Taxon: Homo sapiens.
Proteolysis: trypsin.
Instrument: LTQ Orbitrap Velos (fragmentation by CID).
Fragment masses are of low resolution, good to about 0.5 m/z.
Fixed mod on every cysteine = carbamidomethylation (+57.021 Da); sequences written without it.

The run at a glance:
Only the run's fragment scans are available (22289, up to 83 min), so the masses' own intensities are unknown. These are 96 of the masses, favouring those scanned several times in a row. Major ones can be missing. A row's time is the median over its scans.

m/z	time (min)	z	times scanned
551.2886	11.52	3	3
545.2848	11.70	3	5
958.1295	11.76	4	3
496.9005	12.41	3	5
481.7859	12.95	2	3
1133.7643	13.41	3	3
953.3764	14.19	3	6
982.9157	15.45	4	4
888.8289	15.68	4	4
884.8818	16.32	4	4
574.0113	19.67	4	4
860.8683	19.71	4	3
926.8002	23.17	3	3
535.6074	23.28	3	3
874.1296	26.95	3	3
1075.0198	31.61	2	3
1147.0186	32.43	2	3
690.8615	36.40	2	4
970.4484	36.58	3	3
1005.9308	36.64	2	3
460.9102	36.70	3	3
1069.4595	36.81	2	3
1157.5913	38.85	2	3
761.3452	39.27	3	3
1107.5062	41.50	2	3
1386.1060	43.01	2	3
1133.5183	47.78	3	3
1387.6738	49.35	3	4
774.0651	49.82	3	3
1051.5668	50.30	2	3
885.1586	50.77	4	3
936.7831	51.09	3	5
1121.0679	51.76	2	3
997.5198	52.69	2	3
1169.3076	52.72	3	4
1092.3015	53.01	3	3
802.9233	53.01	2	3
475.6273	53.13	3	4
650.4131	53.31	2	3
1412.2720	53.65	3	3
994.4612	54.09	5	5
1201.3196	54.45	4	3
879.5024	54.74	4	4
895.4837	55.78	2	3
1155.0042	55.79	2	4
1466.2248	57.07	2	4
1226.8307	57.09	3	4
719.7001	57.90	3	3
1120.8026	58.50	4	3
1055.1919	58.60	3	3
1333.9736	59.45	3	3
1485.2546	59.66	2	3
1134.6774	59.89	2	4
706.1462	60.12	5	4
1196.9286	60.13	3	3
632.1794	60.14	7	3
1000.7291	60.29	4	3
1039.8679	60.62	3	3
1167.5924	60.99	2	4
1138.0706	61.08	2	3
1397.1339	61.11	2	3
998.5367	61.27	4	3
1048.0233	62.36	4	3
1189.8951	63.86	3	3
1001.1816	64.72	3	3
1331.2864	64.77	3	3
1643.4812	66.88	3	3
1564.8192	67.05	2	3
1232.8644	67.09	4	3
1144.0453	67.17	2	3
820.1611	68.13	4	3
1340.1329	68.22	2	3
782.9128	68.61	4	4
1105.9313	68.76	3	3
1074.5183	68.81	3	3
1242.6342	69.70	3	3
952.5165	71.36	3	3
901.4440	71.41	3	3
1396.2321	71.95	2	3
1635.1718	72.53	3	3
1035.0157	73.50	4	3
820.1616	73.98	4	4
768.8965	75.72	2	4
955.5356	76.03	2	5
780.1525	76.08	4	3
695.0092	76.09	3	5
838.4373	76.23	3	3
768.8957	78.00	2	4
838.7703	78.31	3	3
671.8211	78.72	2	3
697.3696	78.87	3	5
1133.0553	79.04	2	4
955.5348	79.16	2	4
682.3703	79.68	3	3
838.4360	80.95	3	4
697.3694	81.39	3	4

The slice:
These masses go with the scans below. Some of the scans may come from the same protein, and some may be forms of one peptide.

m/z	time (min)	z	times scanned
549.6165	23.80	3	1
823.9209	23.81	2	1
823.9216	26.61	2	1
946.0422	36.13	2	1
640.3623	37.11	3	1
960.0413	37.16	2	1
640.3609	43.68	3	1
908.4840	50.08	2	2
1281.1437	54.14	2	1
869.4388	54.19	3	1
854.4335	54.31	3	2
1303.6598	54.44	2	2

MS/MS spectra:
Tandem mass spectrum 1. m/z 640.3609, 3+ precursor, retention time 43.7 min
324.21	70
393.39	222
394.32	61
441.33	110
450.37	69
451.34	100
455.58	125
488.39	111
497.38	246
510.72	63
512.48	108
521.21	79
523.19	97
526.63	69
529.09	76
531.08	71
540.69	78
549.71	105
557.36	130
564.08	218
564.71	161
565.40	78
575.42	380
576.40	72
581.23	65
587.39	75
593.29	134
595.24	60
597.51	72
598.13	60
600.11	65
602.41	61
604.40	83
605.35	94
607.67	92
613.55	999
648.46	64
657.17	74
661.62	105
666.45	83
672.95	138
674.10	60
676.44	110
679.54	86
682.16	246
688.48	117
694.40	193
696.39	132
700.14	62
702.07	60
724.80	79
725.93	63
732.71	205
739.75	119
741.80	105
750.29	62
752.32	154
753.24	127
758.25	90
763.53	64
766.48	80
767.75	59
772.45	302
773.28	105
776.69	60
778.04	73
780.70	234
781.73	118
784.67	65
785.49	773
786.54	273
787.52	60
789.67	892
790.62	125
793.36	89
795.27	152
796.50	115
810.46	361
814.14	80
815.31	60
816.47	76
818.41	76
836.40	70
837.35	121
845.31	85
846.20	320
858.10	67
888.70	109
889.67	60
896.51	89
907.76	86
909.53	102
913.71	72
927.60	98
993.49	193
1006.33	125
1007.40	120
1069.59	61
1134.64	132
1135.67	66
Candidates:
  LS[+27.9949]INTHPSQKPLSITVR [tentative, 50%]
  [+27.9949]-LSINTHPSQKPLSITVR [doubtful, 35%]
The site of the modification is ambiguous.
Protein: Complement C3 (C3, P01024)
Fragment ions, assuming the first:
m/z 488.39: y4
m/z 575.42: y5
m/z 688.48: y6
m/z 785.49: y7
m/z 393.39: y7++
m/z 913.71: y8
m/z 613.55: y11++
m/z 682.16: y12++
m/z 732.71: y13++
m/z 789.67: y14++
m/z 846.20: y15++
m/z 557.36: b5
m/z 694.40: b6
m/z 1134.64: b10
m/z 772.45: b14++
m/z 324.21: b3-H2O
m/z 666.45: a6
m/z 564.71: y15+++ or y10++
m/z 672.95: b12++ or y12-H2O++
m/z 576.40: y5 13C
m/z 786.54: y7 13C
m/z 1135.67: b10 13C

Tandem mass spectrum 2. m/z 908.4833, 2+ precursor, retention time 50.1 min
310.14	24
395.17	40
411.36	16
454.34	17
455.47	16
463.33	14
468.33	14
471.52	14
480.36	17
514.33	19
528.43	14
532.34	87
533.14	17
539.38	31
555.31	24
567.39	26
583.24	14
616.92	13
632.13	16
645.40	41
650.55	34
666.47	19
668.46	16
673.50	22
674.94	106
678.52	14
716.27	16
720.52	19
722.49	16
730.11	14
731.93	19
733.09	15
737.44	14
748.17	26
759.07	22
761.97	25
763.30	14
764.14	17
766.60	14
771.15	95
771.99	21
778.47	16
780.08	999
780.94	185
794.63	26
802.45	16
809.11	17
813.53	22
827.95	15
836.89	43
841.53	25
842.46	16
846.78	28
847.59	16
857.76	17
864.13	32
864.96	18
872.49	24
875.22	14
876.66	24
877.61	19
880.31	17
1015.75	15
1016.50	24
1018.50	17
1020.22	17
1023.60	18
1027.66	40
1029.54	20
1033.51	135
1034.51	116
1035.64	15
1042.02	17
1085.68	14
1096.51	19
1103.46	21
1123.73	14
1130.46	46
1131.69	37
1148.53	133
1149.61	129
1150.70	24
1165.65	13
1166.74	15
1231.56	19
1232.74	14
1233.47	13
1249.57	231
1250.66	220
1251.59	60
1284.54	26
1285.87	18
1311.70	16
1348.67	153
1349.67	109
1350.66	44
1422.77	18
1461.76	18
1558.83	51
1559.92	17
Candidates:
  SGIPIVTS[+27.9949]PYQIHFTK [fairly confident, 90%]
Protein: Complement C3 (C3, P01024)
Fragment ions:
m/z 395.17: y3
m/z 532.34: y4
m/z 645.40: y5
m/z 1033.51: y8
m/z 1148.53: y9
m/z 1249.57: y10
m/z 1348.67: y11
m/z 674.94: y11++
m/z 1558.83: y13
m/z 780.08: y13++
m/z 567.39: b6
m/z 1284.54: b12
m/z 1016.50: y8-NH3
m/z 1130.46: y9-H2O
m/z 771.15: y13-H2O++
m/z 539.38: a6
m/z 1250.66: y10 13C
m/z 1349.67: y11 13C
m/z 1559.92: y13 13C

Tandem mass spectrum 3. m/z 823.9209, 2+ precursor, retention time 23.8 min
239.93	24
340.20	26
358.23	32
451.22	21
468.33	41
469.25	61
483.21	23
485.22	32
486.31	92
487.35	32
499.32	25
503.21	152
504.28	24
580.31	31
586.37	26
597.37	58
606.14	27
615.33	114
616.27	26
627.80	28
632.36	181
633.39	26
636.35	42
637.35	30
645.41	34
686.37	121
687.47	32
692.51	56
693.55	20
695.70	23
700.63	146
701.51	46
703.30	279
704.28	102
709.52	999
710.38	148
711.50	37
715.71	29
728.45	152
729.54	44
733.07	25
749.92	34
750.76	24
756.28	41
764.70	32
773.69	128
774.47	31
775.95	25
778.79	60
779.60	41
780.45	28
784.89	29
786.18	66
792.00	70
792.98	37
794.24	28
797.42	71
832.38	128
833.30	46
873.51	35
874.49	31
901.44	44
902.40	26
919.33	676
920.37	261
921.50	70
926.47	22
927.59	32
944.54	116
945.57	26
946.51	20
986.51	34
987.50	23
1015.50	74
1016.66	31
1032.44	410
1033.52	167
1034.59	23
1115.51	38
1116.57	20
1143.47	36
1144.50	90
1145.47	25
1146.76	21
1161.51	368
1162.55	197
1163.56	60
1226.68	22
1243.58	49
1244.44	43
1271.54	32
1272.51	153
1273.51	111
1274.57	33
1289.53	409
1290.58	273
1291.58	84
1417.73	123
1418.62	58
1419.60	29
Candidates:
  TKKQELSEAEQAT[+27.9949]R [leaning, 80%]
  anything else [doubtful, 20%]
Protein: Complement C3 (C3, P01024), if the peptide is right
Fragment ions:
m/z 503.21: y4
m/z 632.36: y5
m/z 703.30: y6
m/z 832.38: y7
m/z 919.33: y8
m/z 1032.44: y9
m/z 1161.51: y10
m/z 1289.53: y11
m/z 1417.73: y12
m/z 709.52: y12++
m/z 773.69: y13++
m/z 358.23: b3
m/z 486.31: b4
m/z 615.33: b5
m/z 728.45: b6
m/z 944.54: b8
m/z 485.22: y4-H2O
m/z 686.37: y6-NH3
m/z 901.44: y8-H2O
m/z 1143.47: y10-H2O
m/z 1271.54: y11-H2O
m/z 340.20: b3-H2O
m/z 468.33: b4-H2O
m/z 469.25: b4-NH3
m/z 597.37: b5-H2O
m/z 797.42: b7-H2O
m/z 926.47: b8-H2O
m/z 1144.50: b10 or y10-NH3
m/z 1272.51: y11-NH3 or b11
m/z 487.35: b4 13C
m/z 504.28: y4 13C
m/z 616.27: b5 13C
m/z 633.39: y5 13C
m/z 687.47: y6-NH3 13C
m/z 704.28: y6 13C
m/z 729.54: b6 13C
m/z 833.30: y7 13C
m/z 920.37: y8 13C
m/z 945.57: b8 13C
m/z 1033.52: y9 13C
m/z 1162.55: y10 13C
m/z 1290.58: y11 13C
m/z 1418.62: y12 13C

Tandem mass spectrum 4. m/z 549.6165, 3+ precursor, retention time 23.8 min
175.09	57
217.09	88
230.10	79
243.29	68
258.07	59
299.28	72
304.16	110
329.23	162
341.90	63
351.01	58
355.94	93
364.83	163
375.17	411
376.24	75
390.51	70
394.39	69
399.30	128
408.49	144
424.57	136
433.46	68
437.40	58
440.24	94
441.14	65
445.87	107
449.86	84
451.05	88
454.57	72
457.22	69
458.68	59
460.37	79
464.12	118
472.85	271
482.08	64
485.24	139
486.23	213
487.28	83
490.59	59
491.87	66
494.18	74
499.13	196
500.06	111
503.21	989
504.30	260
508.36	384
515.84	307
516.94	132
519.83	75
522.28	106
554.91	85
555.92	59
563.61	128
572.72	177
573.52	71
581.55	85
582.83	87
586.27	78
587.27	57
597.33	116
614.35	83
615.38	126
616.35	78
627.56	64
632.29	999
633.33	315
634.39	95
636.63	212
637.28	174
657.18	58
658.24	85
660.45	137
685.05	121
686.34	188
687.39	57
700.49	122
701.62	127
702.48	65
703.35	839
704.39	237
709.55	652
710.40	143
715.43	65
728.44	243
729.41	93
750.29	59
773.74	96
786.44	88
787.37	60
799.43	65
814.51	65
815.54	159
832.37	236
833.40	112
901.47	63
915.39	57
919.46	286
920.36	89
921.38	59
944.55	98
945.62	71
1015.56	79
Candidates:
  TKKQELSEAEQAT[+27.9949]R [fairly confident, 85%]
  anything else [doubtful, 15%]
Protein: Complement C3 (C3, P01024)
Fragment ions:
m/z 175.09: y1
m/z 304.16: y2
m/z 375.17: y3
m/z 503.21: y4
m/z 632.29: y5
m/z 703.35: y6
m/z 832.37: y7
m/z 919.46: y8
m/z 460.37: y8++
m/z 581.55: y10++
m/z 709.55: y12++
m/z 773.74: y13++
m/z 515.84: y13+++
m/z 230.10: b2
m/z 615.38: b5
m/z 728.44: b6
m/z 364.83: b6++
m/z 815.54: b7
m/z 408.49: b7++
m/z 944.55: b8
m/z 472.85: b8++
m/z 1015.56: b9
m/z 508.36: b9++
m/z 485.24: y4-H2O
m/z 686.34: y6-NH3
m/z 597.33: b5-H2O
m/z 399.30: b7-H2O++
m/z 486.23: b4 or y4-NH3
m/z 376.24: y3 13C
m/z 504.30: y4 13C
m/z 633.33: y5 13C
m/z 687.39: y6-NH3 13C
m/z 704.39: y6 13C
m/z 729.41: b6 13C
m/z 833.40: y7 13C
m/z 920.36: y8 13C
m/z 945.62: b8 13C

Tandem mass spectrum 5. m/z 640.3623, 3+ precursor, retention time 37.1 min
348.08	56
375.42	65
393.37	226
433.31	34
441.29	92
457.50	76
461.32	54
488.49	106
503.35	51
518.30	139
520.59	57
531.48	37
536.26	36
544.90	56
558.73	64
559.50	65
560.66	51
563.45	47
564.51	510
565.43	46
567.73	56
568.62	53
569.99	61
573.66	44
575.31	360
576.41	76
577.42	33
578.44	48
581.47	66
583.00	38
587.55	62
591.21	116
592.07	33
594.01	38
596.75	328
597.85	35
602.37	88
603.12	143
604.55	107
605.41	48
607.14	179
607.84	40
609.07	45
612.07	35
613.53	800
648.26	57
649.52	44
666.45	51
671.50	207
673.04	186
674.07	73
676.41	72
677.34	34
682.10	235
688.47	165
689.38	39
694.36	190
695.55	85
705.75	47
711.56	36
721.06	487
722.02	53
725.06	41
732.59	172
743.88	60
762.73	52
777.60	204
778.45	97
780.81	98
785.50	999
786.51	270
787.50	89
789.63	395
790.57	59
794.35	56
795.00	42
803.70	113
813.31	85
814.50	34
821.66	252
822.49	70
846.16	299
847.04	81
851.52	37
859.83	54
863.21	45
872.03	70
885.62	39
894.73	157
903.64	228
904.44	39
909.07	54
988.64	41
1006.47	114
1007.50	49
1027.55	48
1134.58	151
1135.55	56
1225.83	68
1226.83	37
Candidates:
  LS[+27.9949]INTHPSQKPLSITVR [fairly confident, 85%]
  anything else [doubtful, 15%]
Protein: Complement C3 (C3, P01024)
Fragment ions:
m/z 575.31: y5
m/z 688.47: y6
m/z 785.50: y7
m/z 393.37: y7++
m/z 1225.83: y11
m/z 613.53: y11++
m/z 682.10: y12++
m/z 732.59: y13++
m/z 789.63: y14++
m/z 846.16: y15++
m/z 903.64: y16++
m/z 694.36: b6
m/z 1006.47: b9
m/z 1134.58: b10
m/z 671.50: y6-NH3
m/z 604.55: y11-H2O++
m/z 894.73: y16-H2O++
m/z 564.51: y15+++ or y10++
m/z 673.04: b12++ or y12-H2O++
m/z 576.41: y5 13C
m/z 689.38: y6 13C
m/z 695.55: b6 13C
m/z 786.51: y7 13C
m/z 1007.50: b9 13C
m/z 1135.55: b10 13C
m/z 1226.83: y11 13C

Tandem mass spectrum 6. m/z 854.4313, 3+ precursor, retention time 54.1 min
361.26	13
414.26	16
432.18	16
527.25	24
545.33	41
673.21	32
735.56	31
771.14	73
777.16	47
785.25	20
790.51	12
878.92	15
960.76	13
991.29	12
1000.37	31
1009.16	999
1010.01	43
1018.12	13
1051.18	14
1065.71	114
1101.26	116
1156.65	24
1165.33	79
Candidates:
  TMQALPYSTVGN[-17.0265]SNNYLHLSVLR [doubtful, 10%]
  TMQALPYSTVGNSN[-17.0265]NYLHLSVLR [doubtful, 10%]
  TMQALPYSTVGNSNN[-17.0265]YLHLSVLR [doubtful, 10%]
  anything else [leaning, 70%]
The site of the modification is ambiguous.
Protein: Complement C3 (C3, P01024), if the peptide is right
Fragment ions, assuming the first:
m/z 735.56: y13++
m/z 785.25: y14++
m/z 1009.16: y18++
m/z 673.21: y18+++
m/z 1065.71: y19++
m/z 1101.26: y20++
m/z 1165.33: y21++
m/z 361.26: b3
m/z 432.18: b4
m/z 545.33: b5
m/z 527.25: b5-H2O

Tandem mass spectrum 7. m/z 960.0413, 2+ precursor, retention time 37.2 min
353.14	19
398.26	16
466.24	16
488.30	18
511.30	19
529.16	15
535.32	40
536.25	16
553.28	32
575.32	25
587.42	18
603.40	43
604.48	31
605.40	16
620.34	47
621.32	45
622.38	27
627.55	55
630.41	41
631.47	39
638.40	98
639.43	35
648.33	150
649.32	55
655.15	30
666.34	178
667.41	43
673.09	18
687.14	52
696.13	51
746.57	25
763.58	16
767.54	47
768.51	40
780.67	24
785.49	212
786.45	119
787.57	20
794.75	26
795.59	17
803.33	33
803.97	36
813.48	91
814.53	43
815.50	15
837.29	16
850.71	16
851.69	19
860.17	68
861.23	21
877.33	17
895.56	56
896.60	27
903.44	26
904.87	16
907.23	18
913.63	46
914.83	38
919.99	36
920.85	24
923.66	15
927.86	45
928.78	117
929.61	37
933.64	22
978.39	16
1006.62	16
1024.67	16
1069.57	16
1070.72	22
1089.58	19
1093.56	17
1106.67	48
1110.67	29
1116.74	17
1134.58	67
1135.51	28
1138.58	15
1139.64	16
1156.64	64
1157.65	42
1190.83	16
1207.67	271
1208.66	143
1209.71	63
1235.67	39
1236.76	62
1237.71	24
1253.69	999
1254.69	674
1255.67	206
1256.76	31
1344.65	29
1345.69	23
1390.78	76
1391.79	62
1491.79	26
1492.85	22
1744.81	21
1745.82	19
Candidates: unassigned

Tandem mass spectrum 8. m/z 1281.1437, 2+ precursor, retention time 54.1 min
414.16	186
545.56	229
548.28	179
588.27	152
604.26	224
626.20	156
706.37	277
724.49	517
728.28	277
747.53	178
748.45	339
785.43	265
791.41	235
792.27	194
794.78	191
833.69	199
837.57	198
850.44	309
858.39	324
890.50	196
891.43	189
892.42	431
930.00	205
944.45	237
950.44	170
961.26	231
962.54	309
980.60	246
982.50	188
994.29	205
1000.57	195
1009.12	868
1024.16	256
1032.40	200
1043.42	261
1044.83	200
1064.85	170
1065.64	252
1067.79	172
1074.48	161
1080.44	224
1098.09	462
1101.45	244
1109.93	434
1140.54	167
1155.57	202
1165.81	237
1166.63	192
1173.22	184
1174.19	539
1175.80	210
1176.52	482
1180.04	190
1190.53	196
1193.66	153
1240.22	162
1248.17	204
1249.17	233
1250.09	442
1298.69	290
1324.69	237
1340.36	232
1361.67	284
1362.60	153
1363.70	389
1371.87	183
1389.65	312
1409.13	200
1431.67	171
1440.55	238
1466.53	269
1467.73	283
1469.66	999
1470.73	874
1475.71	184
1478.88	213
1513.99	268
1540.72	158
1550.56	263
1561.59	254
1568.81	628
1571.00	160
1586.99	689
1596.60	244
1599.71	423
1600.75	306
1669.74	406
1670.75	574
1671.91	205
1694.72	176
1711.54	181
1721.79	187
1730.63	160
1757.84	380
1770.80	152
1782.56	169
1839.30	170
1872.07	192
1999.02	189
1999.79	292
Candidates:
  TMQALPYSTVGNSNN[-17.0265]YLHLSVLR [tentative, 55%]
  TMQALPYSTVGNSN[-17.0265]NYLHLSVLR [doubtful, 15%]
  TMQALPYSTVGN[-17.0265]SNNYLHLSVLR [doubtful, 5%]
  anything else [doubtful, 25%]
The site of the modification is ambiguous.
Protein: Complement C3 (C3, P01024), if the peptide is right
Fragment ions, assuming the first:
m/z 724.49: y6
m/z 837.57: y7
m/z 1000.57: y8
m/z 1298.69: y11
m/z 1469.66: y13
m/z 1568.81: y14
m/z 1669.74: y15
m/z 1009.12: y18++
m/z 1065.64: y19++
m/z 892.42: b8
m/z 1561.59: b15
m/z 1193.66: y10-H2O
m/z 1999.02: y18-H2O
m/z 414.16: b4-H2O
m/z 1074.48: b10-H2O
m/z 1470.73: y13 13C

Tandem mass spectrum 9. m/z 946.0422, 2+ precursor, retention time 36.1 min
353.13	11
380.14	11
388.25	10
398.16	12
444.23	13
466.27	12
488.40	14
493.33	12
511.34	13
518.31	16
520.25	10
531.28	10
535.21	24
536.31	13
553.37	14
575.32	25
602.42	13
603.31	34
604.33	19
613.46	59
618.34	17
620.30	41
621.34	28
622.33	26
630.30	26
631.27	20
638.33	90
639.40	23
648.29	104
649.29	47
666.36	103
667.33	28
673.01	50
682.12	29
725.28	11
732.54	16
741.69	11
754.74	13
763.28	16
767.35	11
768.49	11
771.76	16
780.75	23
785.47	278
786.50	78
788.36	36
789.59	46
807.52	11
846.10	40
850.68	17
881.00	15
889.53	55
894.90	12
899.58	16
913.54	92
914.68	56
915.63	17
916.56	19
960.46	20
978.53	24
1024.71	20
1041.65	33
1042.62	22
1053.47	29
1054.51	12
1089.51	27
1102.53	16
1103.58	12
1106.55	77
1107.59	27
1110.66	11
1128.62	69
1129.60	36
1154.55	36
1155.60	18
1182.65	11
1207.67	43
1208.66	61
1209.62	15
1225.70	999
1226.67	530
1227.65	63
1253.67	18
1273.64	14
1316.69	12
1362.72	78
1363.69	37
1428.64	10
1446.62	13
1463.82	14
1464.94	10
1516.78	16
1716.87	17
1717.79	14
Against scan 5, the neutral mass is about 28.00 Da lighter. The peaks in common include scan 5's y5, y7, y11, y11++, y14++ and y15++. Moved by the same mass, divided by the ion's charge: that scan's b6 to 666.36, b9 to 978.53, b10 to 1106.55, y16++ to 889.53.
Candidates:
  LSINTHPSQKPLSITVR [confident, 99%]
Protein: Complement C3 (C3, P01024)
Fragment ions:
m/z 575.32: y5
m/z 785.47: y7
m/z 913.54: y8
m/z 1041.65: y9
m/z 1128.62: y10
m/z 1225.70: y11
m/z 613.46: y11++
m/z 1362.72: y12
m/z 789.59: y14++
m/z 846.10: y15++
m/z 889.53: y16++
m/z 666.36: b6
m/z 978.53: b9
m/z 1106.55: b10
m/z 1207.67: y11-H2O
m/z 1208.66: y11-NH3
m/z 648.29: b6-H2O
m/z 1089.51: b10-NH3
m/z 638.33: a6
m/z 667.33: b6 13C
m/z 786.50: y7 13C
m/z 914.68: y8 13C
m/z 1042.62: y9 13C
m/z 1107.59: b10 13C
m/z 1129.60: y10 13C
m/z 1209.62: y11-NH3 13C
m/z 1226.67: y11 13C
m/z 1363.69: y12 13C

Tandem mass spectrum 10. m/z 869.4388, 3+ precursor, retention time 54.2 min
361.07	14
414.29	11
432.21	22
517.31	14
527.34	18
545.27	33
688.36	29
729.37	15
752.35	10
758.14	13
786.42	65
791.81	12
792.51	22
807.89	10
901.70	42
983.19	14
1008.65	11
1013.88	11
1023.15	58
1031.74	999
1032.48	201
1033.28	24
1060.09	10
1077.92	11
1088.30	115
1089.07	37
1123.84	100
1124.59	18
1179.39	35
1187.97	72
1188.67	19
Candidates:
  TMQALPYSTVGNSNNYLHLS[+27.9949]VLR [doubtful, 30%]
  TMQALPYSTVGNS[+27.9949]NNYLHLSVLR [doubtful, 5%]
  anything else [leaning, 65%]
The site of the modification is ambiguous.
Protein: Complement C3 (C3, P01024), if the peptide is right
Fragment ions, assuming the first:
m/z 901.70: y16++
m/z 1031.74: y18++
m/z 688.36: y18+++
m/z 1088.30: y19++
m/z 1123.84: y20++
m/z 1187.97: y21++
m/z 432.21: b4
m/z 545.27: b5

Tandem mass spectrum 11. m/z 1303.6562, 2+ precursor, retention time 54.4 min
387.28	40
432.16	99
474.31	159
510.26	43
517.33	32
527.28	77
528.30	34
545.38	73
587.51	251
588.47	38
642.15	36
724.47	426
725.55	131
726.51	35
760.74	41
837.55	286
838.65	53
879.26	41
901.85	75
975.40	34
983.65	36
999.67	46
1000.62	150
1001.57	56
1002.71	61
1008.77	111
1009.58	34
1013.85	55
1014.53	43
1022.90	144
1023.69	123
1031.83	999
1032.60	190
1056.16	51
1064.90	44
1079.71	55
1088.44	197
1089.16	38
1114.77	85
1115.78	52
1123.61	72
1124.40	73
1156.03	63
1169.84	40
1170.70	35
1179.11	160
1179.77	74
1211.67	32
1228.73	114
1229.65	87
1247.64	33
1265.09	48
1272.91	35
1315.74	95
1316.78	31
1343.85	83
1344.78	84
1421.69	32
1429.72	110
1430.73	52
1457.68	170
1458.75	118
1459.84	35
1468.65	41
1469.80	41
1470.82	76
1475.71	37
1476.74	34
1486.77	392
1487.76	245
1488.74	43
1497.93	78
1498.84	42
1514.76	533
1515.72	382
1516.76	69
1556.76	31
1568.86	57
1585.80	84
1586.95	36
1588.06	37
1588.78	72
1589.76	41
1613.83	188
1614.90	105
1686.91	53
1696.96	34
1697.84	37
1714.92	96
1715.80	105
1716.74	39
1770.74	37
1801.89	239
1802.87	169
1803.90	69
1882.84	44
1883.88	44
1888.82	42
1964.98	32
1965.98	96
Candidates:
  TMQALPYSTVGNS[+27.9949]NNYLHLSVLR [doubtful, 35%]
  TMQALPYST[+27.9949]VGNSNNYLHLSVLR [doubtful, 30%]
  TMQALPYS[+27.9949]TVGNSNNYLHLSVLR [doubtful, 15%]
  anything else [doubtful, 20%]
The site of the modification is ambiguous.
Protein: Complement C3 (C3, P01024), if the peptide is right
Fragment ions, assuming the first:
m/z 387.28: y3
m/z 474.31: y4
m/z 587.51: y5
m/z 724.47: y6
m/z 837.55: y7
m/z 1000.62: y8
m/z 1228.73: y10
m/z 1343.85: y11
m/z 1457.68: y12
m/z 1514.76: y13
m/z 1613.83: y14
m/z 1714.92: y15
m/z 1801.89: y16
m/z 1964.98: y17
m/z 1031.83: y18++
m/z 1088.44: y19++
m/z 1123.61: y20++
m/z 432.16: b4
m/z 545.38: b5
m/z 1882.84: b17
m/z 1211.67: y10-NH3
m/z 1696.96: y15-H2O
m/z 527.28: b5-H2O
m/z 975.40: b9-H2O
m/z 1475.71: b14-NH3
m/z 1588.78: b15-H2O
m/z 517.33: a5
m/z 1114.77: y9 or y20-H2O++
m/z 588.47: y5 13C
m/z 725.55: y6 13C
m/z 838.65: y7 13C
m/z 1001.57: y8 13C
m/z 1229.65: y10 13C
m/z 1344.78: y11 13C
m/z 1458.75: y12 13C
m/z 1476.74: b14-NH3 13C
m/z 1515.72: y13 13C
m/z 1614.90: y14 13C
m/z 1715.80: y15 13C
m/z 1802.87: y16 13C
m/z 1883.88: b17 13C

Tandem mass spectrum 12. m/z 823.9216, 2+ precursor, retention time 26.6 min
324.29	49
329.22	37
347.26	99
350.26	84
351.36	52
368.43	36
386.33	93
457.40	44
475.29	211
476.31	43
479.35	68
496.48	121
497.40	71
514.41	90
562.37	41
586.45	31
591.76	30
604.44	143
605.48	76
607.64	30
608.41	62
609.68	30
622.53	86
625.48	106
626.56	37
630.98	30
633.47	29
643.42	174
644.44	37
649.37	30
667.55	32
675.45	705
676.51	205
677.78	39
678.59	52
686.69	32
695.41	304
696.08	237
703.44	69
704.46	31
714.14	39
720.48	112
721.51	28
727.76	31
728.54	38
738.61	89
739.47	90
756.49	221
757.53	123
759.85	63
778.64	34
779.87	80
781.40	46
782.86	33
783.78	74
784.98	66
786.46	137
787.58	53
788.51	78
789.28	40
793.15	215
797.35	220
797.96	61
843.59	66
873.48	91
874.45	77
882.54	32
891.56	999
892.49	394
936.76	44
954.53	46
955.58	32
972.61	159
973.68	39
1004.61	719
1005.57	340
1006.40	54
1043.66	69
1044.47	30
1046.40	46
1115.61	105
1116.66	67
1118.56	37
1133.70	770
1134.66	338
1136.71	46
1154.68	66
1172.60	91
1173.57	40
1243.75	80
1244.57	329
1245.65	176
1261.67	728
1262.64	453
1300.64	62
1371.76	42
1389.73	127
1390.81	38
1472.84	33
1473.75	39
Candidates:
  [+27.9949]-TKKQELSEAEQATR [tentative, 40%]
  T[+27.9949]KKQELSEAEQATR [doubtful, 35%]
  TK[+27.9949]KQELSEAEQATR [doubtful, 10%]
The site of the modification is ambiguous.
Protein: Complement C3 (C3, P01024)
Fragment ions, assuming the first:
m/z 347.26: y3
m/z 475.29: y4
m/z 604.44: y5
m/z 675.45: y6
m/z 891.56: y8
m/z 1004.61: y9
m/z 1133.70: y10
m/z 1261.67: y11
m/z 1389.73: y12
m/z 695.41: y12++
m/z 386.33: b3
m/z 514.41: b4
m/z 643.42: b5
m/z 756.49: b6
m/z 843.59: b7
m/z 972.61: b8
m/z 1043.66: b9
m/z 1172.60: b10
m/z 1300.64: b11
m/z 1472.84: b13
m/z 329.22: y3-H2O
m/z 457.40: y4-H2O
m/z 586.45: y5-H2O
m/z 786.46: y7-H2O
m/z 873.48: y8-H2O
m/z 1115.61: y10-H2O
m/z 1243.75: y11-H2O
m/z 622.53: y11-H2O++
m/z 368.43: b3-H2O
m/z 496.48: b4-H2O
m/z 625.48: b5-H2O
m/z 738.61: b6-H2O
m/z 739.47: b6-NH3
m/z 954.53: b8-H2O
m/z 1154.68: b10-H2O
m/z 728.54: a6
m/z 476.31: y4 13C
m/z 644.44: b5 13C
m/z 676.51: y6 13C
m/z 757.53: b6 13C
m/z 787.58: y7-H2O 13C
m/z 892.49: y8 13C
m/z 973.68: b8 13C
m/z 1005.57: y9 13C
m/z 1044.47: b9 13C
m/z 1134.66: y10 13C
m/z 1173.57: b10 13C
m/z 1262.64: y11 13C
m/z 1390.81: y12 13C

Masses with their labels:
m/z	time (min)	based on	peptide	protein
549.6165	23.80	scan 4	TKKQELSEAEQAT[+27.9949]R	C3
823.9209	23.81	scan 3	TKKQELSEAEQAT[+27.9949]R (uncertain)	C3, if the peptide is right
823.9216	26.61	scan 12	[+27.9949]-TKKQELSEAEQATR (site uncertain)	C3
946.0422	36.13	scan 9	LSINTHPSQKPLSITVR	C3
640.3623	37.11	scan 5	LS[+27.9949]INTHPSQKPLSITVR	C3
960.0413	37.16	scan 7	not assigned	-
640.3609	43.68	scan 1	LS[+27.9949]INTHPSQKPLSITVR (site uncertain)	C3
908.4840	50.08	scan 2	SGIPIVTS[+27.9949]PYQIHFTK	C3
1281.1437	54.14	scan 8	TMQALPYSTVGNSNN[-17.0265]YLHLSVLR (uncertain)	C3, if the peptide is right
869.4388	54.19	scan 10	TMQALPYSTVGNSNNYLHLS[+27.9949]VLR (only a guess)	C3, if the peptide is right
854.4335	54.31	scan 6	TMQALPYSTVGN[-17.0265]SNNYLHLSVLR (only a guess)	C3, if the peptide is right
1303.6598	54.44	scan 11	TMQALPYSTVGNS[+27.9949]NNYLHLSVLR (only a guess)	C3, if the peptide is right

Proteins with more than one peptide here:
- Scans 1, 2, 4, 5, 9 and 12: 3 peptides of Complement C3 (C3, P01024). These scans cover residues 344-359 and 409-439 of its 1663 residues. Scans 3, 6, 8, 10 and 11 may belong here too.